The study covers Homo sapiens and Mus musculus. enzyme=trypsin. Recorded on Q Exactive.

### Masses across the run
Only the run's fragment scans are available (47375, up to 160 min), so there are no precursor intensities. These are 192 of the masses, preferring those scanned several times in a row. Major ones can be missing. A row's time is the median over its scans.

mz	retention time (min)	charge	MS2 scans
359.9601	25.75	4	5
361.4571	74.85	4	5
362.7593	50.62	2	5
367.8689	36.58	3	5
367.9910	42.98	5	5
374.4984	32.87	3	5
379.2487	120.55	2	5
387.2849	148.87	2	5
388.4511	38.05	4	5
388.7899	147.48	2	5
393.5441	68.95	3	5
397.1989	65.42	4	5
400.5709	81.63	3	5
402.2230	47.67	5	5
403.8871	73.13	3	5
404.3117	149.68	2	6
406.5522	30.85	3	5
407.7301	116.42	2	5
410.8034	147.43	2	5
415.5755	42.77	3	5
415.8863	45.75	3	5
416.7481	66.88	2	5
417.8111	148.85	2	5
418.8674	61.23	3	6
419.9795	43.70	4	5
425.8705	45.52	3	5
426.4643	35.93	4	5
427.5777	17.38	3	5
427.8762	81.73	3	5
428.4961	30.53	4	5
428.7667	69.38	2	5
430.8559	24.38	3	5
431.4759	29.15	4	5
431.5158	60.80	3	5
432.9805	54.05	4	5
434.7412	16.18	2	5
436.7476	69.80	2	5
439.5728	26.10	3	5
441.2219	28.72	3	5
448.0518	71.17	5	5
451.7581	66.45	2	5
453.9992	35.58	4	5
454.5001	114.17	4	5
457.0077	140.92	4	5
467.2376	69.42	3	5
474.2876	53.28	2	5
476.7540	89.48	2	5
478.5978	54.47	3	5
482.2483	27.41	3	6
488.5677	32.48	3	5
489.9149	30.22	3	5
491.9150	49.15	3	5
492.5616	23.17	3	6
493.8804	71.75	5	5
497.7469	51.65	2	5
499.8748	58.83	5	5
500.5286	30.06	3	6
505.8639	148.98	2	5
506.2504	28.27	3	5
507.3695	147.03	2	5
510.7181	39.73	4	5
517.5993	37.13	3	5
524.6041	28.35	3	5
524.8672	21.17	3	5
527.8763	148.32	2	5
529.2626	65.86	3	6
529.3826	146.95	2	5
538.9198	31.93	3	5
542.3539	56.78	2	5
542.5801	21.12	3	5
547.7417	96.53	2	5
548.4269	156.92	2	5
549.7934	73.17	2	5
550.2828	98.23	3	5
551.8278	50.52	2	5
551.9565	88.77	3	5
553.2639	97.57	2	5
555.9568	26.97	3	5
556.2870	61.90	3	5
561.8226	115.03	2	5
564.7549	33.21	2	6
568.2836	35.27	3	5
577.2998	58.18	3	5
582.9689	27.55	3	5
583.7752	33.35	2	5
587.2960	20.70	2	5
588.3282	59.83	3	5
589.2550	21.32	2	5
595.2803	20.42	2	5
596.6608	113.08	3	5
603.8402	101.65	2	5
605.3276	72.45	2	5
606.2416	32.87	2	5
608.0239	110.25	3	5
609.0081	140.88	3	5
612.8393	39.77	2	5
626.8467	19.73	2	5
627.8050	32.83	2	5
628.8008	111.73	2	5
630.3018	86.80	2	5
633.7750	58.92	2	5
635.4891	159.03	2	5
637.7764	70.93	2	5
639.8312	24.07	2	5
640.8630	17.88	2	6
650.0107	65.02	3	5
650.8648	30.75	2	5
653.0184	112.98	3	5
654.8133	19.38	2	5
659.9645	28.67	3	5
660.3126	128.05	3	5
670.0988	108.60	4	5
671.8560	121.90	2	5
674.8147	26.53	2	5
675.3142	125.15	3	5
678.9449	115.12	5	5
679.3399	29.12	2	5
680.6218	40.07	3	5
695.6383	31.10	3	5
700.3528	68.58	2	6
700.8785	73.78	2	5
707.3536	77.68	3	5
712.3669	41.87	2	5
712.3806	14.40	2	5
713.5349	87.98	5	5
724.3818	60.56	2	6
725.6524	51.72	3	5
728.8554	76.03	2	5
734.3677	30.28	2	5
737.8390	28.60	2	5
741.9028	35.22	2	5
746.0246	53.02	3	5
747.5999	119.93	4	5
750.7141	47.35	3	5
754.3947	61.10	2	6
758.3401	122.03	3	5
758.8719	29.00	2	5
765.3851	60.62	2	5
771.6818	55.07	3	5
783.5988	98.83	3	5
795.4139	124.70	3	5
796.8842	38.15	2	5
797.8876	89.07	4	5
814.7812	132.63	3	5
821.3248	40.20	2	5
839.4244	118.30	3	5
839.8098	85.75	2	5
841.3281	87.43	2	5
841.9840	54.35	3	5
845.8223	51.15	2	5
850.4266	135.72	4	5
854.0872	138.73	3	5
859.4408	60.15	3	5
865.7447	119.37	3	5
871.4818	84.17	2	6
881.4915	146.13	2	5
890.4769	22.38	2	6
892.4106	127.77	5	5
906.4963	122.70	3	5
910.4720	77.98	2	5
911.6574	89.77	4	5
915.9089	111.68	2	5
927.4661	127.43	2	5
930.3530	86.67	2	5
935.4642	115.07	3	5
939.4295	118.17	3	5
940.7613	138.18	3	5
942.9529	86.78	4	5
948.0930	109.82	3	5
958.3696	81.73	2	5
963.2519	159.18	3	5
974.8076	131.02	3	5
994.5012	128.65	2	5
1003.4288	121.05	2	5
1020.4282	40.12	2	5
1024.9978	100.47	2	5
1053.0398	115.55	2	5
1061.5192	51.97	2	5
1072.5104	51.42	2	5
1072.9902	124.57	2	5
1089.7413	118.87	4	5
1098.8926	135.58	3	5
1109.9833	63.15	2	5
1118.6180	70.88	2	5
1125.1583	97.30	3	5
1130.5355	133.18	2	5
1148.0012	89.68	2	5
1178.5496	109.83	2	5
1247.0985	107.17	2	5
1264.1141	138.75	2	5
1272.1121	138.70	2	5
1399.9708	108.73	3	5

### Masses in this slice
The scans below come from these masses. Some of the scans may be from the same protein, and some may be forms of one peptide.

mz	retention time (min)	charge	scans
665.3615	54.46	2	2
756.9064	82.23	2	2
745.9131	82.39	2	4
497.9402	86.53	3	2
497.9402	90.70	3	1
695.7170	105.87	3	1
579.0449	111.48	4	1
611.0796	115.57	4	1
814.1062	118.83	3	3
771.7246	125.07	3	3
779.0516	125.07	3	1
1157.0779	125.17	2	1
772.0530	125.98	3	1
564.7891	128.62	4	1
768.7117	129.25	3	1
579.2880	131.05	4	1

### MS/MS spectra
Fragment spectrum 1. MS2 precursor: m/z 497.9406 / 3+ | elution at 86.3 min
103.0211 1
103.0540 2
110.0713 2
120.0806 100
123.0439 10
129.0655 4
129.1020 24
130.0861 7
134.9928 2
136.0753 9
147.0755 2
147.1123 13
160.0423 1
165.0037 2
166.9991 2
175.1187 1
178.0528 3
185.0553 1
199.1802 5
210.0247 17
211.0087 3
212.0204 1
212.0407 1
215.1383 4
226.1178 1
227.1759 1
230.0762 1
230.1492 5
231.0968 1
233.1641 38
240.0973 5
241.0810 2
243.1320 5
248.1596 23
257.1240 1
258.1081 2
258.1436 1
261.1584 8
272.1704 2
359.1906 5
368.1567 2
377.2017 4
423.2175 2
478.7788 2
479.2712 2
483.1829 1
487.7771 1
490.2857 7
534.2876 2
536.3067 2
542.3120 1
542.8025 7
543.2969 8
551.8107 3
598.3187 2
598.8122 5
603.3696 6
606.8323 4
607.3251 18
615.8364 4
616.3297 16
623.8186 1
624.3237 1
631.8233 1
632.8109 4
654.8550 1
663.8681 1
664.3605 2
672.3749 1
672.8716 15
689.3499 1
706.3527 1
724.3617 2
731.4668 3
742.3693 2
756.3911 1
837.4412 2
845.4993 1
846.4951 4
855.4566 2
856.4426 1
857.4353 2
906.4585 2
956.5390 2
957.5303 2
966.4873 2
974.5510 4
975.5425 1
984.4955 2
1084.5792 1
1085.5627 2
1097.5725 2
Matches: {"FLEQQN(+0.98)KLLETK": "95%", "FLEQQ(+0.98)NKLLETK": "5%"}
The site of the modification is ambiguous.
From: Keratin, type II cuticular Hb6 (KRT86, O43790, Homo sapiens) (or a close relative), a common contaminant
Ion assignments, assuming the first: imm. F 120.0806; y1-H2O 129.1020; y1-NH3 130.0861; y1 147.1123; internal-LL-CO 199.1802; internal-LE-CO 215.1383; internal-LL 227.1759; y2-H2O 230.1492; internal-ET 231.0968; a2 233.1641; internal-EQ-H2O 240.0973; internal-LE 243.1320; y2 248.1596; internal-QQ 257.1240; internal-EQ 258.1081; b2 261.1584; y3-H2O 359.1906; y3 377.2017; y8-H2O++ 478.7788; y8-NH3++ 479.2712; y8++ 487.7771; y4 490.2857; y9-H2O++ 542.8025; y9-NH3++ 543.2969; y9++ 551.8107; y5 603.3696; y10-H2O++ 607.3251; y10++ 616.3297; y11-H2O++ 663.8681; y11++ 672.8716; y6 731.4668; y7 846.4951; y8-H2O 956.5390; y8-NH3 957.5303; y8 974.5510

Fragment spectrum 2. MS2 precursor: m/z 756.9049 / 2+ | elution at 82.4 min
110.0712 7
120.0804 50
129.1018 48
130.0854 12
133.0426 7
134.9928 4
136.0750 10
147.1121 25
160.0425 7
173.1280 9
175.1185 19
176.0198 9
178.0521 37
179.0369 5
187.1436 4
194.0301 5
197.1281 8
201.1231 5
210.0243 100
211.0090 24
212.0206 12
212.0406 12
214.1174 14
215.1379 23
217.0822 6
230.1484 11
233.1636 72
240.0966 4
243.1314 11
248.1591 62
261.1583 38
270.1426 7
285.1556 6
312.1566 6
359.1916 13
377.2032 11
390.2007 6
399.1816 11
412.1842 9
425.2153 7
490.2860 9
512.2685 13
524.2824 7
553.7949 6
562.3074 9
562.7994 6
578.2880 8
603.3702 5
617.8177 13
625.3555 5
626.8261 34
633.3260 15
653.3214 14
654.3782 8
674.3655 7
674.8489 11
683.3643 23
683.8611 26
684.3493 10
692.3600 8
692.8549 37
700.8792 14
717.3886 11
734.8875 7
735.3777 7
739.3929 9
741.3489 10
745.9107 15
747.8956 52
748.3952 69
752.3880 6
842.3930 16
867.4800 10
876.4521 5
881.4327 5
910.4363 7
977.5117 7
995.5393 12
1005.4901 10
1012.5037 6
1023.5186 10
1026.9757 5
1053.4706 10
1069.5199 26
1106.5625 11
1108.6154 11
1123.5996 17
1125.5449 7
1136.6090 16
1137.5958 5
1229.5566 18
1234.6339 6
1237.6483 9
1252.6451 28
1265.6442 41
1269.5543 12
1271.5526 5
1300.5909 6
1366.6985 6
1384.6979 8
Matches: none found

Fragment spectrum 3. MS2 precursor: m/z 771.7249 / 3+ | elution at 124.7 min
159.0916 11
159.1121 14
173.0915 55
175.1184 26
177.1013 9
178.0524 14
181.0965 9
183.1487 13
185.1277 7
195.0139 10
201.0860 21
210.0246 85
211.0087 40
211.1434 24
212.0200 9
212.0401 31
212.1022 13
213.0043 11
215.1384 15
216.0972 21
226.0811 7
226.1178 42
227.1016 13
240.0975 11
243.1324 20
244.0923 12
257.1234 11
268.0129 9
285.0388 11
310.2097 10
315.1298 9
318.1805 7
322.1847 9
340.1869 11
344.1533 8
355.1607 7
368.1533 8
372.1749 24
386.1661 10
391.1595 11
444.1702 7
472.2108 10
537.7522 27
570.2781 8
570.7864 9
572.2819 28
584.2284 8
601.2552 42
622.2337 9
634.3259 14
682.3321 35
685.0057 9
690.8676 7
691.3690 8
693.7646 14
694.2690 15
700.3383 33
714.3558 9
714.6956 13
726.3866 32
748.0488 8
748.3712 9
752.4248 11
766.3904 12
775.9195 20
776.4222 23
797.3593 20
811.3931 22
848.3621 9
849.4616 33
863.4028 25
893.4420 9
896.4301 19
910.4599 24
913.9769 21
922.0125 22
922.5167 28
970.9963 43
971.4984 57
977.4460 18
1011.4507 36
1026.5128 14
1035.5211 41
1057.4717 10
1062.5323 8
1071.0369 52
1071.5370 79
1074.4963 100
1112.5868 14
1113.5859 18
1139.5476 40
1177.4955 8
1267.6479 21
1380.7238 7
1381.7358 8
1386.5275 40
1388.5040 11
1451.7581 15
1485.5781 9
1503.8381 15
Matches: {"ATAENEFVALKKDVDC(+57.02)AYLR": "99%"}
From: Keratin, type II cuticular Hb6 (KRT86, O43790, Homo sapiens) (or a close relative), a common contaminant
Ion assignments: b2 173.0915; y1 175.1184; b3-H2O 226.1178; internal-AEN 315.1298; internal-FVA 318.1805; b4-H2O 355.1607; internal-NEF 391.1595; internal-AENE 444.1702; y9++ 570.2781; y10++ 634.3259; y5 682.3321; y11++ 690.8676; y11++ 13C 691.3690; y18+++ 714.3558; y18+++ 13C 714.6956; y12++ 726.3866; y13++ 775.9195; y13++ 13C 776.4222; y6 797.3593; y14++ 849.4616; y7 896.4301; y15++ 913.9769; y16++ 970.9963; y16++ 13C 971.4984; y8 1011.4507; y17-H2O++ 1026.5128; y17++ 1035.5211; y18-NH3++ 1062.5323; y18++ 1071.0369; y18++ 13C 1071.5370; y9 1139.5476; y10 1267.6479; y11 1380.7238; y11 13C 1381.7358; y12 1451.7581

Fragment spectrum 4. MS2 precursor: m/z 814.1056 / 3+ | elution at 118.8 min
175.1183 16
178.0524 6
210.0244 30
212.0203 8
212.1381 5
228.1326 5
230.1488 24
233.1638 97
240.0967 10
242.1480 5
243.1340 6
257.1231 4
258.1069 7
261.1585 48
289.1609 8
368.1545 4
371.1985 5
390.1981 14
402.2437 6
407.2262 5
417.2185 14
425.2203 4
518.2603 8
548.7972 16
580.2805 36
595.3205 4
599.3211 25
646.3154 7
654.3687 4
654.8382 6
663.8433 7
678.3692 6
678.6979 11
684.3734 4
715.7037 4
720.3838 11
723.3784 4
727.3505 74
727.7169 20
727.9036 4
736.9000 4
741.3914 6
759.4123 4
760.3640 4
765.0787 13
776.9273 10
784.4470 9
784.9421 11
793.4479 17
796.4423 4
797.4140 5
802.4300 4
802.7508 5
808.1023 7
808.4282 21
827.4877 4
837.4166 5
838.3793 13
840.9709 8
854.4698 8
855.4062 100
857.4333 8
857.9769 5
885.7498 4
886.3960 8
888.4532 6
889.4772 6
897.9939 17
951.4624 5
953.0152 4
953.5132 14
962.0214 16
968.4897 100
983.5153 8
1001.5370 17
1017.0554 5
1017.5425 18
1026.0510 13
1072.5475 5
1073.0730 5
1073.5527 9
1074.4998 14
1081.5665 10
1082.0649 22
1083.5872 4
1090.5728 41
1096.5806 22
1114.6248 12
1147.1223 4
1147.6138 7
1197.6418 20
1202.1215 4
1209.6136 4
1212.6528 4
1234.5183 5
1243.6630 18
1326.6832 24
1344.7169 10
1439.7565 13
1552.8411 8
Relative to scan 1, this peptide measures about 948.49 Da heavier. Shared peaks include scan 1's b2. Moved by the same mass, divided by the ion's charge: that scan's y8++ to 962.0214 (y15++ here), y9++ to 1026.0510 (y16++ here), y10++ to 1090.5728 (y17++ here), y11++ to 1147.1223 (y18++ here).
Matches: {"FLEQQNKLLETKLQFYQNR": "99%"}
From: Keratin, type II cuticular Hb6 (KRT86, O43790, Homo sapiens) (or a close relative), a common contaminant
Ion assignments: y1 175.1183; internal-TK-H2O 212.1381; internal-TK 230.1488; a2 233.1638; internal-EQ-H2O 240.0967; internal-LQ 242.1480; internal-LE 243.1340; internal-QQ 257.1231; internal-EQ 258.1069; b2 261.1585; y2 289.1609; b3 390.1981; y3 417.2185; b4 518.2603; y8++ 548.7972; y4 580.2805; y9++ 599.3211; b5 646.3154; y10-H2O++ 654.8382; y10++ 663.8433; y16+++ 684.3734; y11++ 720.3838; y5 727.3505; b12-H2O++ 727.9036; b12++ 736.9000; b6 760.3640; y18+++ 765.0787; y12++ 776.9273; b13-H2O++ 784.4470; b13-NH3++ 784.9421; b13++ 793.4479; parent-H2O+++ 808.1023; parent-NH3+++ 808.4282; y6-NH3 838.3793; y13++ 840.9709; y6 855.4062; b7 888.4532; y14-NH3++ 889.4772; y14++ 897.9939; y7-NH3 951.4624; y15-H2O++ 953.0152; y15-NH3++ 953.5132; y15++ 962.0214; y7 968.4897; b8 1001.5370; y16-H2O++ 1017.0554; y16-NH3++ 1017.5425; y16++ 1026.0510; y17-H2O++ 1081.5665; y17-NH3++ 1082.0649; y17++ 1090.5728; y8 1096.5806; b9 1114.6248; y18++ 1147.1223; y9 1197.6418; b10 1243.6630; y10 1326.6832; b11 1344.7169; y11 1439.7565; y12 1552.8411

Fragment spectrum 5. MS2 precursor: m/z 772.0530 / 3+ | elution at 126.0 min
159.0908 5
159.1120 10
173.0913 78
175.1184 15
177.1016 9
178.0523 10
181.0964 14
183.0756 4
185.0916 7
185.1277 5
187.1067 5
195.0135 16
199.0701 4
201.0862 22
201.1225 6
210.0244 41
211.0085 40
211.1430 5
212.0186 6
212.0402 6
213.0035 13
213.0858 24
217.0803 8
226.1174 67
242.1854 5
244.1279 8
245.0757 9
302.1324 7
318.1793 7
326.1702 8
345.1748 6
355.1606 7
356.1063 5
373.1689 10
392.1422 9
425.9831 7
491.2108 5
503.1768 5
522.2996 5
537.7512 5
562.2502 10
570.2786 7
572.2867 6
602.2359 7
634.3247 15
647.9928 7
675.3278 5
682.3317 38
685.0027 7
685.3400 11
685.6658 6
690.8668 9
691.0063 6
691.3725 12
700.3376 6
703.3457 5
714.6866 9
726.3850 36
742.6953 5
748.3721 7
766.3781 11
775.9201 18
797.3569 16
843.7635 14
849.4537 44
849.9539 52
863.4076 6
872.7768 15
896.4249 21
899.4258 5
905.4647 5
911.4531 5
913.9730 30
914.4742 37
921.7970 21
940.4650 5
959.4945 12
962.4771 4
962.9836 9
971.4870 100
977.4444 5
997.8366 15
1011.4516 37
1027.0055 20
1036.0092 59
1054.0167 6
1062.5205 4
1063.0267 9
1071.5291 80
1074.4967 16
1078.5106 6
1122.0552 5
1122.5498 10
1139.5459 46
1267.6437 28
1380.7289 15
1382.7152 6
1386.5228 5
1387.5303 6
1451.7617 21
Against scan 3, this peptide measures about 0.98 Da heavier. The peaks in common include scan 3's y10++, y11, y11++, y12, y12++, y13++, y14++ and y15++. Moved by the same mass, divided by the ion's charge: scan 3's y16++ to 971.4870, y17++ to 1036.0092, y18++ to 1071.5291, y18+++ to 714.6866.
Matches: {"ATAEN(+0.98)EFVALKKDVDC(+57.02)AYLR": "98%"}
From: Keratin, type II cuticular Hb6 (KRT86, O43790, Homo sapiens) (or a close relative), a common contaminant
Ion assignments: b2 173.0913; y1 175.1184; internal-AE-H2O 183.0756; internal-AL 185.1277; internal-AE 201.0862; internal-EN(+0.98)-CO 217.0803; b3-H2O 226.1174; internal-LK 242.1854; b3 244.1279; internal-EN(+0.98) 245.0757; internal-TAE 302.1324; internal-FVA 318.1793; a4 345.1748; b4-H2O 355.1606; b4 373.1689; internal-N(+0.98)EF 392.1422; internal-N(+0.98)EFV 491.2108; y4 522.2996; y9++ 570.2786; y10++ 634.3247; y5 682.3317; y11++ 690.8668; y17+++ 691.0063; y11++ 13C 691.3725; y18+++ 714.6866; y12++ 726.3850; y19+++ 748.3721; parent-NH3+++ 766.3781; y13++ 775.9201; y6 797.3569; y14++ 849.4537; y14++ 13C 849.9539; y7 896.4249; y15-NH3++ 905.4647; y15++ 913.9730; y15++ 13C 914.4742; y16-H2O++ 962.4771; y16-H2O++ 13C 962.9836; y16++ 971.4870; y8 1011.4516; y17-H2O++ 1027.0055; y17++ 1036.0092; y18-H2O++ 1062.5205; y18-H2O++ 13C 1063.0267; y18++ 1071.5291; y19++ 1122.0552; y19++ 13C 1122.5498; y9 1139.5459; y10 1267.6437; y11 1380.7289; y12 1451.7617

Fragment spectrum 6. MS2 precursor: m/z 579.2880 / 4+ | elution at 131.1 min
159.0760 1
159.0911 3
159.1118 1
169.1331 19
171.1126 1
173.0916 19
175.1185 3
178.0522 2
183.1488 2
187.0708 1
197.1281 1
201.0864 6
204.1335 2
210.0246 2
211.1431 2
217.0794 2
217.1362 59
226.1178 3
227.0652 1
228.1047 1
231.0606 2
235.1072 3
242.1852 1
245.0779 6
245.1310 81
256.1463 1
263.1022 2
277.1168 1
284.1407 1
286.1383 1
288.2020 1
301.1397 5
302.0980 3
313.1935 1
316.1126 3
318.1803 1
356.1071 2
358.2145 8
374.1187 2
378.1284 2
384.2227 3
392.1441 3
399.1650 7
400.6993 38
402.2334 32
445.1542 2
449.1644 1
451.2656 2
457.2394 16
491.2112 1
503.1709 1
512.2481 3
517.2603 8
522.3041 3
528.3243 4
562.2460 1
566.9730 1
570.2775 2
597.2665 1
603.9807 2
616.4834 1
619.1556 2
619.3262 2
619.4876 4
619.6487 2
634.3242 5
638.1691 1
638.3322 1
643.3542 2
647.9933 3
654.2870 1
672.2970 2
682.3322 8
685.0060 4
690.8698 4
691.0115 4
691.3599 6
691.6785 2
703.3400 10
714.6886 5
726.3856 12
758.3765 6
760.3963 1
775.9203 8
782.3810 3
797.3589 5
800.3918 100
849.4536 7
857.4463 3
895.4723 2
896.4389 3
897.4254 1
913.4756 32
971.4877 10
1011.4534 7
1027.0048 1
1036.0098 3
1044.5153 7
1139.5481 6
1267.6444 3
The same neutral mass as scan 5, at another charge, but 5 min later. Recurring here: scan 5's y11++, y12++, y13++, y14++, y16++, y17++, y17+++ and y18+++.
Matches: {"ATAEN(+0.98)EFVALKKDVDC(+57.02)AYLR": "98%"}
From: Keratin, type II cuticular Hb6 (KRT86, O43790, Homo sapiens) (or a close relative), a common contaminant
Ion assignments: b2 173.0916; y1 175.1185; b3-H2O 226.1178; y2 288.2020; y3 451.2656; y4 522.3041; y9++ 570.2775; y10++ 634.3242; y16+++ 647.9933; y5 682.3322; y11++ 690.8698; y17+++ 691.0115; y18+++ 714.6886; y12++ 726.3856; y13++ 775.9203; y6 797.3589; y14++ 849.4536; y16++ 971.4877; y8 1011.4534; y17-H2O++ 1027.0048; y17++ 1036.0098; y9 1139.5481; y10 1267.6444

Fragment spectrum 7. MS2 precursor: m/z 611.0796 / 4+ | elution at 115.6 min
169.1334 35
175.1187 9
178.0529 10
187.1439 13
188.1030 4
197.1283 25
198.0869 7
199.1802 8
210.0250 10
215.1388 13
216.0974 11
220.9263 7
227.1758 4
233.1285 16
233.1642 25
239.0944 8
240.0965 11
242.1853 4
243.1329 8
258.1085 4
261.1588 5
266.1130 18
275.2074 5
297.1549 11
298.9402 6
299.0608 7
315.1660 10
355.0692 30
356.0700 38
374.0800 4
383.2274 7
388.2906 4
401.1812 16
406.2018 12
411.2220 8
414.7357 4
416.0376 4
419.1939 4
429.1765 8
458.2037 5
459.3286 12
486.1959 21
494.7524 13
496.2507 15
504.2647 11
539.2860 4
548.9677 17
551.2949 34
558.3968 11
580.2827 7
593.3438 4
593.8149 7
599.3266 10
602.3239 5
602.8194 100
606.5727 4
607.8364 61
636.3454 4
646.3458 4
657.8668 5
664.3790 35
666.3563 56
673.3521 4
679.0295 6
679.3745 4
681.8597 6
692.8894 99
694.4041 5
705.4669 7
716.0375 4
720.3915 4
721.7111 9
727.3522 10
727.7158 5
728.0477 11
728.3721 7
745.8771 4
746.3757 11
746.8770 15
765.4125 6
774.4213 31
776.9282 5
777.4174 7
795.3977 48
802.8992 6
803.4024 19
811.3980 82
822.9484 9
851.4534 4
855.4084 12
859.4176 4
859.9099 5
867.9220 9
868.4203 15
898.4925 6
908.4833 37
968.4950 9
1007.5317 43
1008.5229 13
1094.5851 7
Matches: {"FLEQQN(+0.98)KLLETKLQFYQNR": "45%", "FLEQQNKLLETKLQFYQNR isolated at M+1": "35%", "something else": "20%"}
The extra dalton could be deamidation or an isotope peak.
From: Keratin, type II cuticular Hb6 (KRT86, O43790, Homo sapiens) (or a close relative), a common contaminant, if the peptide is right
Ion assignments, assuming the first: y1 175.1187; a2 233.1642; b2 261.1588; y4 580.2827; y9++ 599.3266; parent-H2O++++ 606.5727; b11++ 673.3521; y11++ 720.3915; y5 727.3522; y17+++ 727.7158; y17+++ 13C 728.0477; y18+++ 765.4125; y12++ 776.9282; y6 855.4084; y14++ 898.4925; y7 968.4950

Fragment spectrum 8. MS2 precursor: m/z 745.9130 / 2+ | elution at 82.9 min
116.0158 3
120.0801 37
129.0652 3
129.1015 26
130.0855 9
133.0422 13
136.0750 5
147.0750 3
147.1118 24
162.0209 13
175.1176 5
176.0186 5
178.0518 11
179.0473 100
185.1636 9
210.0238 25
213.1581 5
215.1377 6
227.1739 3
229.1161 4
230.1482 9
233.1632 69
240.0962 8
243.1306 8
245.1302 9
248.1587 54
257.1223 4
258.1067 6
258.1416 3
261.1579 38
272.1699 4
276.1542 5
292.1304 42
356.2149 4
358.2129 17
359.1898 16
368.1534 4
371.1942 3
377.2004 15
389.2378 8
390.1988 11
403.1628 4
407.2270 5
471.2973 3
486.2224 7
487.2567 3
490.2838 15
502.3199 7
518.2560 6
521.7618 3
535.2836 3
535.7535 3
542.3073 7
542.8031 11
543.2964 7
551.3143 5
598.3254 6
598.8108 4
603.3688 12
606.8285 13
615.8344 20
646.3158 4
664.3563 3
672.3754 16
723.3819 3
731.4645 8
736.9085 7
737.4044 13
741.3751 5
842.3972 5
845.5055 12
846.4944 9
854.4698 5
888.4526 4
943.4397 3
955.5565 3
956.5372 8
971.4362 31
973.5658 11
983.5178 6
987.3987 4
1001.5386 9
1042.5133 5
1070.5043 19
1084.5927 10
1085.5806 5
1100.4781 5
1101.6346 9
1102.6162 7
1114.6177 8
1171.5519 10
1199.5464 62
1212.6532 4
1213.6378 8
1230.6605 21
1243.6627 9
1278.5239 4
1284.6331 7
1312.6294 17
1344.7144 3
Against scan 1, this peptide measures about 0.99 Da lighter. Recurring here: that scan's b2, y1, y2, y3, y4, y5 and y6. Shifted by that mass, divided by the ion's charge: scan 1's y7 to 845.5055, y8 to 973.5658, y9++ to 551.3143, y10++ to 615.8344, y11++ to 672.3754.
Matches: {"FLEQQNKLLETK": "99%"}
From: Keratin, type II cuticular Hb6 (KRT86, O43790, Homo sapiens) (or a close relative), a common contaminant
Ion assignments: imm. F 120.0801; y1-H2O 129.1015; y1-NH3 130.0855; y1 147.1118; internal-LE-CO 215.1377; internal-LL 227.1739; y2-H2O 230.1482; a2 233.1632; internal-EQ-H2O 240.0962; internal-LE 243.1306; y2 248.1587; internal-QQ 257.1223; internal-EQ 258.1067; b2 261.1579; internal-LLE 356.2149; y3-H2O 359.1898; y3 377.2004; b3 390.1988; y4 490.2838; b4 518.2560; y9-H2O++ 542.3073; y9-NH3++ 542.8031; y9++ 551.3143; y5 603.3688; y10-H2O++ 606.8285; y10++ 615.8344; b5 646.3158; y11++ 672.3754; y6 731.4645; parent-H2O++ 736.9085; parent-NH3++ 737.4044; y7 845.5055; b7 888.4526; y8-H2O 955.5565; y8-NH3 956.5372; y8 973.5658; b8-H2O 983.5178; b8 1001.5386; y9-NH3 1084.5927; b9 1114.6177; y10-H2O 1212.6532; y10-NH3 1213.6378; y10 1230.6605; b10 1243.6627; b11 1344.7144

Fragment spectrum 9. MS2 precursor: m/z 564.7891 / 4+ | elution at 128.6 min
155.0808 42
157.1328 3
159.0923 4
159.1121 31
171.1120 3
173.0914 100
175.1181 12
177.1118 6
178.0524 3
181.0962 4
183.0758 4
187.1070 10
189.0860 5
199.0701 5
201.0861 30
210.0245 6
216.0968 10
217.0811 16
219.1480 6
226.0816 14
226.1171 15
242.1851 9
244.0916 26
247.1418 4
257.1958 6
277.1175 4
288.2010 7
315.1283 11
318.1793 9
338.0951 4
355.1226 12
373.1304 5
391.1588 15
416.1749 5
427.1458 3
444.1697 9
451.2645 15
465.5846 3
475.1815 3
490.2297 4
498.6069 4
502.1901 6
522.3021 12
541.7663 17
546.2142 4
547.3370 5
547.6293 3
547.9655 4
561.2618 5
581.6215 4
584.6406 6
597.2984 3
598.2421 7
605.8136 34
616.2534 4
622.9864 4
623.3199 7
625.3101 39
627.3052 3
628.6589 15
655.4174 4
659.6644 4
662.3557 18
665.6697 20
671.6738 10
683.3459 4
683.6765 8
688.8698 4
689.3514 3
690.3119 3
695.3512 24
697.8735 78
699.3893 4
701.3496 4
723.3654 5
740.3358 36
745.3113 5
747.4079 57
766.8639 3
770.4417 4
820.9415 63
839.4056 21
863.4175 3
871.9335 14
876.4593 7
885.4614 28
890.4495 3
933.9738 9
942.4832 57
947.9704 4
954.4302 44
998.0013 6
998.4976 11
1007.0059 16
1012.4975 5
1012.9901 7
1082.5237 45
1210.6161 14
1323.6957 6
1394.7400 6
Relative to scan 3, the neutral mass is about 57.03 Da lighter. Shared peaks include that scan's b2 and y1. Shifted by that mass: that scan's y5 to 625.3101, y6 to 740.3358, y7 to 839.4056, y8 to 954.4302, y9 to 1082.5237.
Matches: {"ATAENEFVALKKDVDCAYLR": "99%"}
From: Keratin, type II cuticular Hb6 (KRT86, O43790, Homo sapiens) (or a close relative), a common contaminant
Ion assignments: b2-H2O 155.0808; internal-VA 171.1120; b2 173.0914; y1 175.1181; internal-AE-H2O 183.0758; internal-AE 201.0861; internal-EN-CO 216.0968; internal-FV-CO 219.1480; internal-EN-H2O 226.0816; b3-H2O 226.1171; internal-LK 242.1851; internal-EN 244.0916; internal-FV 247.1418; internal-KK 257.1958; internal-EF 277.1175; y2 288.2010; internal-AEN 315.1283; internal-FVA 318.1793; internal-NEF 391.1588; internal-TAEN 416.1749; internal-AENE 444.1697; y3 451.2645; y12+++ 465.5846; internal-NEFV 490.2297; y13+++ 498.6069; y4 522.3021; y9++ 541.7663; y14+++ 547.6293; y14+++ 13C 547.9655; y10-NH3++ 597.2984; b6-H2O 598.2421; y10++ 605.8136; b6 616.2534; y5 625.3101; y16+++ 628.6589; y11++ 662.3557; y17+++ 671.6738; y12-H2O++ 688.8698; y18+++ 695.3512; y12++ 697.8735; y6 740.3358; b7-H2O 745.3113; y13++ 747.4079; y14++ 820.9415; y7 839.4056; y15-H2O++ 876.4593; y15++ 885.4614; y16-NH3++ 933.9738; y16++ 942.4832; y8 954.4302; y17-H2O++ 998.0013; y17-NH3++ 998.4976; y17++ 1007.0059; y9 1082.5237; y10 1210.6161; y11 1323.6957; y12 1394.7400

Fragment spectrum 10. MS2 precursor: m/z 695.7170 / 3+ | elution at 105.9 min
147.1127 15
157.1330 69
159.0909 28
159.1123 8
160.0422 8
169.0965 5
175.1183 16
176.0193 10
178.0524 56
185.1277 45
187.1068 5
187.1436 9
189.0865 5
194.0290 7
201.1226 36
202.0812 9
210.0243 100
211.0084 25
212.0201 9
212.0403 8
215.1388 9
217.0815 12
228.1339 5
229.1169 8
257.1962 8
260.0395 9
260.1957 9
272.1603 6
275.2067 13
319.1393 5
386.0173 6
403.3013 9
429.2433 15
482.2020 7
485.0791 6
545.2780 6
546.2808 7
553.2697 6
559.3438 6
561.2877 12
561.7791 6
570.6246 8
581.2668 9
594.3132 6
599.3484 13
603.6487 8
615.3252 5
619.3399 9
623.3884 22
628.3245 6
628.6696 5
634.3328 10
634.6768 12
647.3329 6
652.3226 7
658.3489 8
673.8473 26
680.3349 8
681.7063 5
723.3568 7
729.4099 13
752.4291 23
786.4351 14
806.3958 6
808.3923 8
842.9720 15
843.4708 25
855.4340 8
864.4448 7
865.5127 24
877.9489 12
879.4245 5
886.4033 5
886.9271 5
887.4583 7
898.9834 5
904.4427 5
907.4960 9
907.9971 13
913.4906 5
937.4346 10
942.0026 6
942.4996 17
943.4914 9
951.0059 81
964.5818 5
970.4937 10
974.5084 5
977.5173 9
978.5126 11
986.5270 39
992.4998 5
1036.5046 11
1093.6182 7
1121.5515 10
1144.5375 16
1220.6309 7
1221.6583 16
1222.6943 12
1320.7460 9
Matches: {"LASELNHVQEVLEGYKKK": "99%"}
From: Keratin, type II cuticular Hb6 (KRT86, O43790, Homo sapiens) (or a close relative), a common contaminant
Ion assignments: y1 147.1127; a2 157.1330; b2 185.1277; y2-H2O 257.1962; b3 272.1603; y2 275.2067; y3 403.3013; b10++ 561.2877; y5 623.3884; b6 628.3245; b12-H2O++ 658.3489; b13-NH3++ 723.3568; y12++ 729.4099; y6 752.4291; y13++ 786.4351; y14++ 842.9720; y14++ 13C 843.4708; b8 864.4448; y7 865.5127; y15-NH3++ 898.9834; y15++ 907.4960; y15++ 13C 907.9971; y16-H2O++ 942.0026; y16-NH3++ 942.4996; y16++ 951.0059; y8 964.5818; b9-H2O 974.5084; y17-H2O++ 977.5173; y17++ 986.5270; b9 992.4998; y9 1093.6182; b10 1121.5515; b11 1220.6309; y11 1320.7460

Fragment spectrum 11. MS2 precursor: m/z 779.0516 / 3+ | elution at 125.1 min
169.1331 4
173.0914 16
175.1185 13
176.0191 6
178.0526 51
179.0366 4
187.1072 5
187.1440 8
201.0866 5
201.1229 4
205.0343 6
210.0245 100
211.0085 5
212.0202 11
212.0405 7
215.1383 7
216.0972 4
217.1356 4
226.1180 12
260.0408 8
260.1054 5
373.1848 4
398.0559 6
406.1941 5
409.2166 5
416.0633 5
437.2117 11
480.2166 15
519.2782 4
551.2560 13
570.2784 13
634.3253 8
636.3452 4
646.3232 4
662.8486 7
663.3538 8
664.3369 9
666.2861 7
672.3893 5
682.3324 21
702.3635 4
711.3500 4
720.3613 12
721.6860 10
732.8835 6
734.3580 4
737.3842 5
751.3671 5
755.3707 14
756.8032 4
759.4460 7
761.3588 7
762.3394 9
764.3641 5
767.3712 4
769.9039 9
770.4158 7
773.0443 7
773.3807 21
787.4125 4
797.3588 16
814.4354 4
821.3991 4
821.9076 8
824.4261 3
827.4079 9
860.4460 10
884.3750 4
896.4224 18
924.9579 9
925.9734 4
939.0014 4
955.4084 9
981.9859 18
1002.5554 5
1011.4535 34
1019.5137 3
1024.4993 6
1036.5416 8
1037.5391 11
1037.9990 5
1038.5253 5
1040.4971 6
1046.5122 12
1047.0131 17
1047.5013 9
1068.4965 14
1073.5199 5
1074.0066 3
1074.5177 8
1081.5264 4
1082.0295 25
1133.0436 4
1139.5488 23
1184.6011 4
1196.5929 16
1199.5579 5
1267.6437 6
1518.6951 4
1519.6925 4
Against scan 3, this peptide measures about 21.98 Da heavier. Recurring here: that scan's y5, y6, y7, y8, y9, y9++, y10 and y10++. Moved by the same mass, divided by the ion's charge: scan 3's y15++ to 924.9579, y16++ to 981.9859, y17++ to 1046.5122, y18++ to 1082.0295, y18+++ to 721.6860.
Matches: {"ATAENEFVALKKDVDC(+57.02)AYLR + a sodium ion in place of a proton (+21.982 Da) (site open)": "90%"}
From: Keratin, type II cuticular Hb6 (KRT86, O43790, Homo sapiens) (or a close relative), a common contaminant
Ion assignments: b2 173.0914; y1 175.1185; b3-H2O 226.1180; y9++ 570.2784; y10++ 634.3253; b12++ 662.8486; b12++ 13C 663.3538; y5 682.3324; b13-H2O++ 711.3500; b13++ 720.3613; y18+++ 721.6860; y19+++ 755.3707; parent-H2O+++ 773.0443; parent-NH3+++ 773.3807; y6 797.3588; b15++ 827.4079; b8 884.3750; y7 896.4224; y15++ 924.9579; b9 955.4084; y16++ 981.9859; y8 1011.4535; y17-NH3++ 1037.9990; a10 1040.4971; y17++ 1046.5122; y17++ 13C 1047.0131; b10 1068.4965; y18-NH3++ 1073.5199; y18++ 1082.0295; y9 1139.5488; b11 1196.5929; y10 1267.6437

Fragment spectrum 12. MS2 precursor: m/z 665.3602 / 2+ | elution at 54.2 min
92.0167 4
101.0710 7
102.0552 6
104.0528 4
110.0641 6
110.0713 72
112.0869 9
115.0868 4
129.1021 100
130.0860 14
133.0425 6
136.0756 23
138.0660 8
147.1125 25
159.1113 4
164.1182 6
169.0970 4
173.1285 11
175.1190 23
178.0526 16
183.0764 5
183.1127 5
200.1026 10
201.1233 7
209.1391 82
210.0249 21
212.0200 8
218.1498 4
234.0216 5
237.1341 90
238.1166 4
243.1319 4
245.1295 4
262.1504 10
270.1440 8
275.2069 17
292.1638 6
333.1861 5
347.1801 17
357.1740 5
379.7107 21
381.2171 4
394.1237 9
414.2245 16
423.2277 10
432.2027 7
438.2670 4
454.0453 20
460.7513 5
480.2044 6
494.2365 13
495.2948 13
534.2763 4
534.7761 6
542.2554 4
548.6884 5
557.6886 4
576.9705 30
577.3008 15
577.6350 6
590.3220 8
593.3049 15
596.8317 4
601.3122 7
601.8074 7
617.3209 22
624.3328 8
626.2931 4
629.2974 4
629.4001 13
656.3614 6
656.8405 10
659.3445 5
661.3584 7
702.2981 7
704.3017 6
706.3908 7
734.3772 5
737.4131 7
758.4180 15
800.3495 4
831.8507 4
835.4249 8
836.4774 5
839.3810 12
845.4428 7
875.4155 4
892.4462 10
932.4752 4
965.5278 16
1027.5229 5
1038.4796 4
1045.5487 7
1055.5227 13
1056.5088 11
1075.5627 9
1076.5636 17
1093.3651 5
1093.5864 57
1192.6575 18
Matches: {"HVQEVLEGYKK": "99%"}
From: Keratin, type II cuticular Hb6 (KRT86, O43790, Homo sapiens) (or a close relative), a common contaminant
Ion assignments: imm. Q 101.0710; imm. E 102.0552; imm. H 110.0713; y1-H2O 129.1021; y1-NH3 130.0860; imm. Y 136.0756; y1 147.1125; a2 209.1391; b2 237.1341; internal-LE 243.1319; y2 275.2069; internal-YK 292.1638; b3-H2O 347.1801; internal-VQE 357.1740; y3 438.2670; b4 494.2365; y4 495.2948; b5 593.3049; y10++ 596.8317; y5 624.3328; parent-H2O++ 656.3614; parent-NH3++ 656.8405; b6 706.3908; y6 737.4131; b7 835.4249; y7 836.4774; b8-NH3 875.4155; b8 892.4462; y8 965.5278; a9 1027.5229; b9-NH3 1038.4796; b9 1055.5227; y9-H2O 1075.5627; y9-NH3 1076.5636; y9 1093.5864; y10 1192.6575

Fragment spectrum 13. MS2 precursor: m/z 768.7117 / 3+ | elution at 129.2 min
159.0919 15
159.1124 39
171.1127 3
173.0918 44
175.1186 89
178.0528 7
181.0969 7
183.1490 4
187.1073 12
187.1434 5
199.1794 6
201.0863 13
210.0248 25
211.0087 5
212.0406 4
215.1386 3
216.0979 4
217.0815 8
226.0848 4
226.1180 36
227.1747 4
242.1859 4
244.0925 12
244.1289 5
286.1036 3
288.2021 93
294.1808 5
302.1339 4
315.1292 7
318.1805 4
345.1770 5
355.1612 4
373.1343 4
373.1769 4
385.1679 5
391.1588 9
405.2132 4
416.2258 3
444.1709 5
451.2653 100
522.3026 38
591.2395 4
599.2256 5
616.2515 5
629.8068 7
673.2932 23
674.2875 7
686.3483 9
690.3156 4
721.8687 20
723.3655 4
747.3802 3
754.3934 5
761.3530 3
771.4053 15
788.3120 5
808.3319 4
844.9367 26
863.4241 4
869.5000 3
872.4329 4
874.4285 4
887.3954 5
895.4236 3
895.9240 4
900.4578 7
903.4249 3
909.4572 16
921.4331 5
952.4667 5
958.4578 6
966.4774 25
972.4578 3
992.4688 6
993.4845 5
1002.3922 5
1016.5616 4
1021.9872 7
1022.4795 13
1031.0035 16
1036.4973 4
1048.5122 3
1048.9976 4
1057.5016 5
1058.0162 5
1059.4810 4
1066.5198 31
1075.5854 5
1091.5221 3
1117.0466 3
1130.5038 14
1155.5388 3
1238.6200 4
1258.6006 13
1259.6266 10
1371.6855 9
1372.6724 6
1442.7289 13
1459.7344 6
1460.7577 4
Compared with scan 3, the neutral mass is about 9.04 Da lighter. Shared peaks include that scan's b2 and y1. Moved by the same mass, divided by the ion's charge: scan 3's y5 to 673.2932, y7 to 887.3954, y9 to 1130.5038, y10 to 1258.6006, y10++ to 629.8068.
Matches: {"ATAENEFVALKKDVDC(+47.98)AYLR": "90%"}
From: Keratin, type II cuticular Hb6 (KRT86, O43790, Homo sapiens) (or a close relative), a common contaminant
Ion assignments: internal-VA 171.1127; b2 173.0918; y1 175.1186; internal-AE 201.0863; internal-EN-CO 216.0979; b3-H2O 226.1180; internal-LK 242.1859; internal-EN 244.0925; b3 244.1289; y2 288.2021; internal-TAE 302.1339; internal-AEN 315.1292; internal-FVA 318.1805; b4-H2O 355.1612; internal-ENE 373.1343; internal-NEF 391.1588; internal-AENE 444.1709; y3 451.2653; y4 522.3026; b6-NH3 599.2256; b6 616.2515; y10++ 629.8068; y5 673.2932; y11++ 686.3483; y12++ 721.8687; y13++ 771.4053; y14++ 844.9367; y7 887.3954; y15-H2O++ 900.4578; y15++ 909.4572; y16++ 966.4774; y17-H2O++ 1021.9872; y17-NH3++ 1022.4795; y17++ 1031.0035; y18++ 1066.5198; y19++ 1117.0466; y9 1130.5038; y10 1258.6006; y11 1371.6855; y12 1442.7289

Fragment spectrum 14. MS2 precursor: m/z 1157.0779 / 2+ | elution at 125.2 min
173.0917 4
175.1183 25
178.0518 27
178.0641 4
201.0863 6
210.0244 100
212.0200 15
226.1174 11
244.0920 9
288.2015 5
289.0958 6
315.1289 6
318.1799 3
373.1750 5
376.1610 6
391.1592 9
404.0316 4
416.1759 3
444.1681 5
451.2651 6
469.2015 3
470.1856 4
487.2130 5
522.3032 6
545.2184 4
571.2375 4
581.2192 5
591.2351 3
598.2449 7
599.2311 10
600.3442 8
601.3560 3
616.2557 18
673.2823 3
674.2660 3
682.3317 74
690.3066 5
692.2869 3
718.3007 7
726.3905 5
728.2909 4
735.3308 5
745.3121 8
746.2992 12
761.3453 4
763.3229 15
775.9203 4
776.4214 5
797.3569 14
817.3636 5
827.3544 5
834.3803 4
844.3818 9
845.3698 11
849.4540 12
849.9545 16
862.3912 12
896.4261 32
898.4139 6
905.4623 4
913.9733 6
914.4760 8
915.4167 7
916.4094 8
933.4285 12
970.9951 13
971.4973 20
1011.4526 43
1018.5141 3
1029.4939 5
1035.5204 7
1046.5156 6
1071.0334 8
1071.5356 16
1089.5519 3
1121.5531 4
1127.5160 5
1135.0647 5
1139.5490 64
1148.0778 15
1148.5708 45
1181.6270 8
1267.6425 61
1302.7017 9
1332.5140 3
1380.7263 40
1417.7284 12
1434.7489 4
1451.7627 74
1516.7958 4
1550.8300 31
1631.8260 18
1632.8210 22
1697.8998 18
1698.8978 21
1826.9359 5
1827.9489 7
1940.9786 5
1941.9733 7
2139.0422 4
The same neutral mass as scan 3, at another charge and at about the same time. The peaks in common include that scan's y12, y12++, y13++, y14++, y15++, y16++, y17++ and y18++.
Matches: {"ATAENEFVALKKDVDC(+57.02)AYLR": "99%"}
From: Keratin, type II cuticular Hb6 (KRT86, O43790, Homo sapiens) (or a close relative), a common contaminant
Ion assignments: b2 173.0917; y1 175.1183; internal-AE 201.0863; b3-H2O 226.1174; internal-EN 244.0920; y2 288.2015; internal-AEN 315.1289; internal-FVA 318.1799; b4 373.1750; internal-NEF 391.1592; internal-TAEN 416.1759; internal-AENE 444.1681; y3 451.2651; b5-H2O 469.2015; b5-NH3 470.1856; b5 487.2130; y4 522.3032; b6-H2O 598.2449; b6-NH3 599.2311; b6 616.2557; y5 682.3317; y12++ 726.3905; a7 735.3308; b7-H2O 745.3121; b7-NH3 746.2992; b7 763.3229; y13++ 775.9203; y13++ 13C 776.4214; y6 797.3569; b8-H2O 844.3818; b8-NH3 845.3698; y14++ 849.4540; y14++ 13C 849.9545; b8 862.3912; y7 896.4261; y15-NH3++ 905.4623; y15++ 913.9733; y15++ 13C 914.4760; b9-H2O 915.4167; b9-NH3 916.4094; b9 933.4285; y16++ 970.9951; y16++ 13C 971.4973; y8 1011.4526; a10 1018.5141; b10-NH3 1029.4939; y17++ 1035.5204; b10 1046.5156; y18++ 1071.0334; y18++ 13C 1071.5356; y19++ 1121.5531; y9 1139.5490; parent-H2O++ 1148.0778; parent-NH3++ 1148.5708; y10 1267.6425; b12 1302.7017; y11 1380.7263; b13 1417.7284; y12-NH3 1434.7489; y12 1451.7627; b14 1516.7958; y13 1550.8300; b15 1631.8260; b15 13C 1632.8210; y14 1697.8998; y14 13C 1698.8978; y15 1826.9359; y15 13C 1827.9489; y16 1940.9786; y16 13C 1941.9733; b19 2139.0422

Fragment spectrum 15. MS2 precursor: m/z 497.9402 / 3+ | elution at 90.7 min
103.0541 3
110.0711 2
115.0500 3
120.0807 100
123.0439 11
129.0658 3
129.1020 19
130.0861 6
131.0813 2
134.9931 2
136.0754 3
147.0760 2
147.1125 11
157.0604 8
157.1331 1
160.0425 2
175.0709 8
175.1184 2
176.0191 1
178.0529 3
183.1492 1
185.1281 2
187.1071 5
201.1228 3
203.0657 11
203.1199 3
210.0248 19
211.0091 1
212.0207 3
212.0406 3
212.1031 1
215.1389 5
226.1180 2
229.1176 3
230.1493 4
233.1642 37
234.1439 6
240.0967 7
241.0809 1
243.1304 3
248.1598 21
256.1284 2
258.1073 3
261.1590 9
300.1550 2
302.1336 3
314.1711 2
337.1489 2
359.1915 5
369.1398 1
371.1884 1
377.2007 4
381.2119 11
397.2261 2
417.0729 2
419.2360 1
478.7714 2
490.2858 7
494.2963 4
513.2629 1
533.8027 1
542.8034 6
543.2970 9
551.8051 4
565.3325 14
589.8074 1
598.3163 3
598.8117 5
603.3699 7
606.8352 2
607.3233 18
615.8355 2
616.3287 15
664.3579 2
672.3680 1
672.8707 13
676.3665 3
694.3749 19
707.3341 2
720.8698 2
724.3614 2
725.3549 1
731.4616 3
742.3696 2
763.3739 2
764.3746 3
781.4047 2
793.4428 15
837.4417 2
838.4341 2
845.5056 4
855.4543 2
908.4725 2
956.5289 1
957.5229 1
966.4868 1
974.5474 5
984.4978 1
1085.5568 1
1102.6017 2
The same precursor as scan 1, but 4 min later. A modification may sit on another residue here, which would move the fragments between the two sites. Shared peaks include that scan's y3, y4, y5, y6, y8, y9++, y10++ and y11++.
Matches: {"FLEQQ(+0.98)NKLLETK": "85%", "FLEQQN(+0.98)KLLETK": "10%"}
The site of the modification is ambiguous.
From: Keratin, type II cuticular Hb6 (KRT86, O43790, Homo sapiens) (or a close relative), a common contaminant
Ion assignments, assuming the first: imm. F 120.0807; y1-H2O 129.1020; y1-NH3 130.0861; y1 147.1125; y2-H2O 230.1493; a2 233.1642; internal-EQ-H2O 240.0967; y2 248.1598; internal-EQ 258.1073; b2 261.1590; y3-H2O 359.1915; internal-LEQ 371.1884; y3 377.2007; y8-H2O++ 478.7714; y4 490.2858; y9-H2O++ 542.8034; y9-NH3++ 543.2970; y9++ 551.8051; y5 603.3699; y10-H2O++ 607.3233; y10++ 616.3287; y11++ 672.8707; y6 731.4616; y7 845.5056; y8-NH3 957.5229; y8 974.5474; y9 1102.6017

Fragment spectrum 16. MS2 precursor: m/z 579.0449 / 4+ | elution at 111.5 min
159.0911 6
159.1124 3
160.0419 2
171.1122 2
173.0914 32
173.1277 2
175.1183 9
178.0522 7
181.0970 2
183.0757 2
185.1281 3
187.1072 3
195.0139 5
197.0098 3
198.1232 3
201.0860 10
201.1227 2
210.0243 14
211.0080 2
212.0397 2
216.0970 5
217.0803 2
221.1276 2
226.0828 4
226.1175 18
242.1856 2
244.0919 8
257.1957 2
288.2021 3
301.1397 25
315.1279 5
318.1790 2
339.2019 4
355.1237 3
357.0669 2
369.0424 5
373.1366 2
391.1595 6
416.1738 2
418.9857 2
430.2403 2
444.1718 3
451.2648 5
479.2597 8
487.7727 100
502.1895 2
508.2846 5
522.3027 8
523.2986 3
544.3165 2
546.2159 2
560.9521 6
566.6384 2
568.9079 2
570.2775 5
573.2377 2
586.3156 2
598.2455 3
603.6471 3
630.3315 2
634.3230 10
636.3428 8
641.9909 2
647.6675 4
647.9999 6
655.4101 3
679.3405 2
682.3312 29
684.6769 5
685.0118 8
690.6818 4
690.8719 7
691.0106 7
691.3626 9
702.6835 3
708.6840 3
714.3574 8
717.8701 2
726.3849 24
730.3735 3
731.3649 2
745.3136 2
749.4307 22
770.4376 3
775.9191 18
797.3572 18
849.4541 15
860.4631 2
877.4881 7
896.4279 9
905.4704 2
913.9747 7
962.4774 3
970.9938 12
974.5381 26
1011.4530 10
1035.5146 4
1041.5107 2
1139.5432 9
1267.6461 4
The same neutral mass as scan 3, at another charge, but 13 min earlier. Shared peaks include scan 3's y11++, y12++, y13++, y14++, y15++, y16++, y17++ and y18+++.
Matches: {"ATAENEFVALKKDVDC(+57.02)AYLR": "99%"}
From: Keratin, type II cuticular Hb6 (KRT86, O43790, Homo sapiens) (or a close relative), a common contaminant
Ion assignments: internal-VA 171.1122; b2 173.0914; y1 175.1183; internal-AE-H2O 183.0757; internal-AE 201.0860; internal-EN-CO 216.0970; internal-EN-H2O 226.0828; b3-H2O 226.1175; internal-LK 242.1856; internal-EN 244.0919; internal-KK 257.1957; y2 288.2021; internal-AEN 315.1279; internal-FVA 318.1790; internal-ENE-H2O 355.1237; internal-ENE 373.1366; internal-NEF 391.1595; internal-TAEN 416.1738; internal-AENE 444.1718; y3 451.2648; y4 522.3027; y14+++ 566.6384; y9++ 570.2775; b6-H2O 598.2455; y10++ 634.3230; y16+++ 647.6675; y16+++ 13C 647.9999; y5 682.3312; y17+++ 690.6818; y11++ 690.8719; y17+++ 13C 691.0106; y18+++ 714.3574; y12-NH3++ 717.8701; y12++ 726.3849; b7-H2O 745.3136; y13++ 775.9191; y6 797.3572; y14++ 849.4541; y7 896.4279; y15++ 913.9747; y16-NH3++ 962.4774; y16++ 970.9938; y8 1011.4530; y17++ 1035.5146; y9 1139.5432; y10 1267.6461
Apparently also in the isolation window: AIPQLQGYLR [z=2] - b2 185.1281; y4 508.2846; y5 636.3428; y6 749.4307; y7 877.4881; y8 974.5381

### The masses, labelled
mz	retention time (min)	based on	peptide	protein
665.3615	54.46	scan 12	HVQEVLEGYKK	KRT86 of Homo sapiens (or a close relative), a contaminant
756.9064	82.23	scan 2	unlabelled	-
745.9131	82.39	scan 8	FLEQQNKLLETK	KRT86 of Homo sapiens (or a close relative), a contaminant
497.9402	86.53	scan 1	FLEQQN(+0.98)KLLETK (site uncertain)	KRT86 of Homo sapiens (or a close relative), a contaminant
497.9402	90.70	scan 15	FLEQQ(+0.98)NKLLETK (site uncertain)	KRT86 of Homo sapiens (or a close relative), a contaminant
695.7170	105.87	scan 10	LASELNHVQEVLEGYKKK	KRT86 of Homo sapiens (or a close relative), a contaminant
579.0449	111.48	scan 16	ATAENEFVALKKDVDC(+57.02)AYLR	KRT86 of Homo sapiens (or a close relative), a contaminant
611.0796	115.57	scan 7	FLEQQN(+0.98)KLLETKLQFYQNR (only a guess)	KRT86 of Homo sapiens (or a close relative), a contaminant, if the peptide is right
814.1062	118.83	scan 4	FLEQQNKLLETKLQFYQNR	KRT86 of Homo sapiens (or a close relative), a contaminant
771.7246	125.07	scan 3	ATAENEFVALKKDVDC(+57.02)AYLR	KRT86 of Homo sapiens (or a close relative), a contaminant
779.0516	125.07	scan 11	ATAENEFVALKKDVDC(+57.02)AYLR with a sodium ion in place of a proton (+21.982 Da); the site is not settled	KRT86 of Homo sapiens (or a close relative), a contaminant
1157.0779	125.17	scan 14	ATAENEFVALKKDVDC(+57.02)AYLR	KRT86 of Homo sapiens (or a close relative), a contaminant
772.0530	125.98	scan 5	ATAEN(+0.98)EFVALKKDVDC(+57.02)AYLR	KRT86 of Homo sapiens (or a close relative), a contaminant
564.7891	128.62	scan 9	ATAENEFVALKKDVDCAYLR	KRT86 of Homo sapiens (or a close relative), a contaminant
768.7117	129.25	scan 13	ATAENEFVALKKDVDC(+47.98)AYLR	KRT86 of Homo sapiens (or a close relative), a contaminant
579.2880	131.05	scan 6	ATAEN(+0.98)EFVALKKDVDC(+57.02)AYLR	KRT86 of Homo sapiens (or a close relative), a contaminant

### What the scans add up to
- Scans 1, 3, 4, 5, 6, 8, 9, 10, 11, 12, 13, 14, 15 and 16: 5 peptides of Keratin, type II cuticular Hb6 (KRT86, O43790, Homo sapiens), a common contaminant. These scans cover residues 126-144, 176-193 and 202-221 of its 486 residues. Each could also come from a close relative. Scan 7 may belong here too.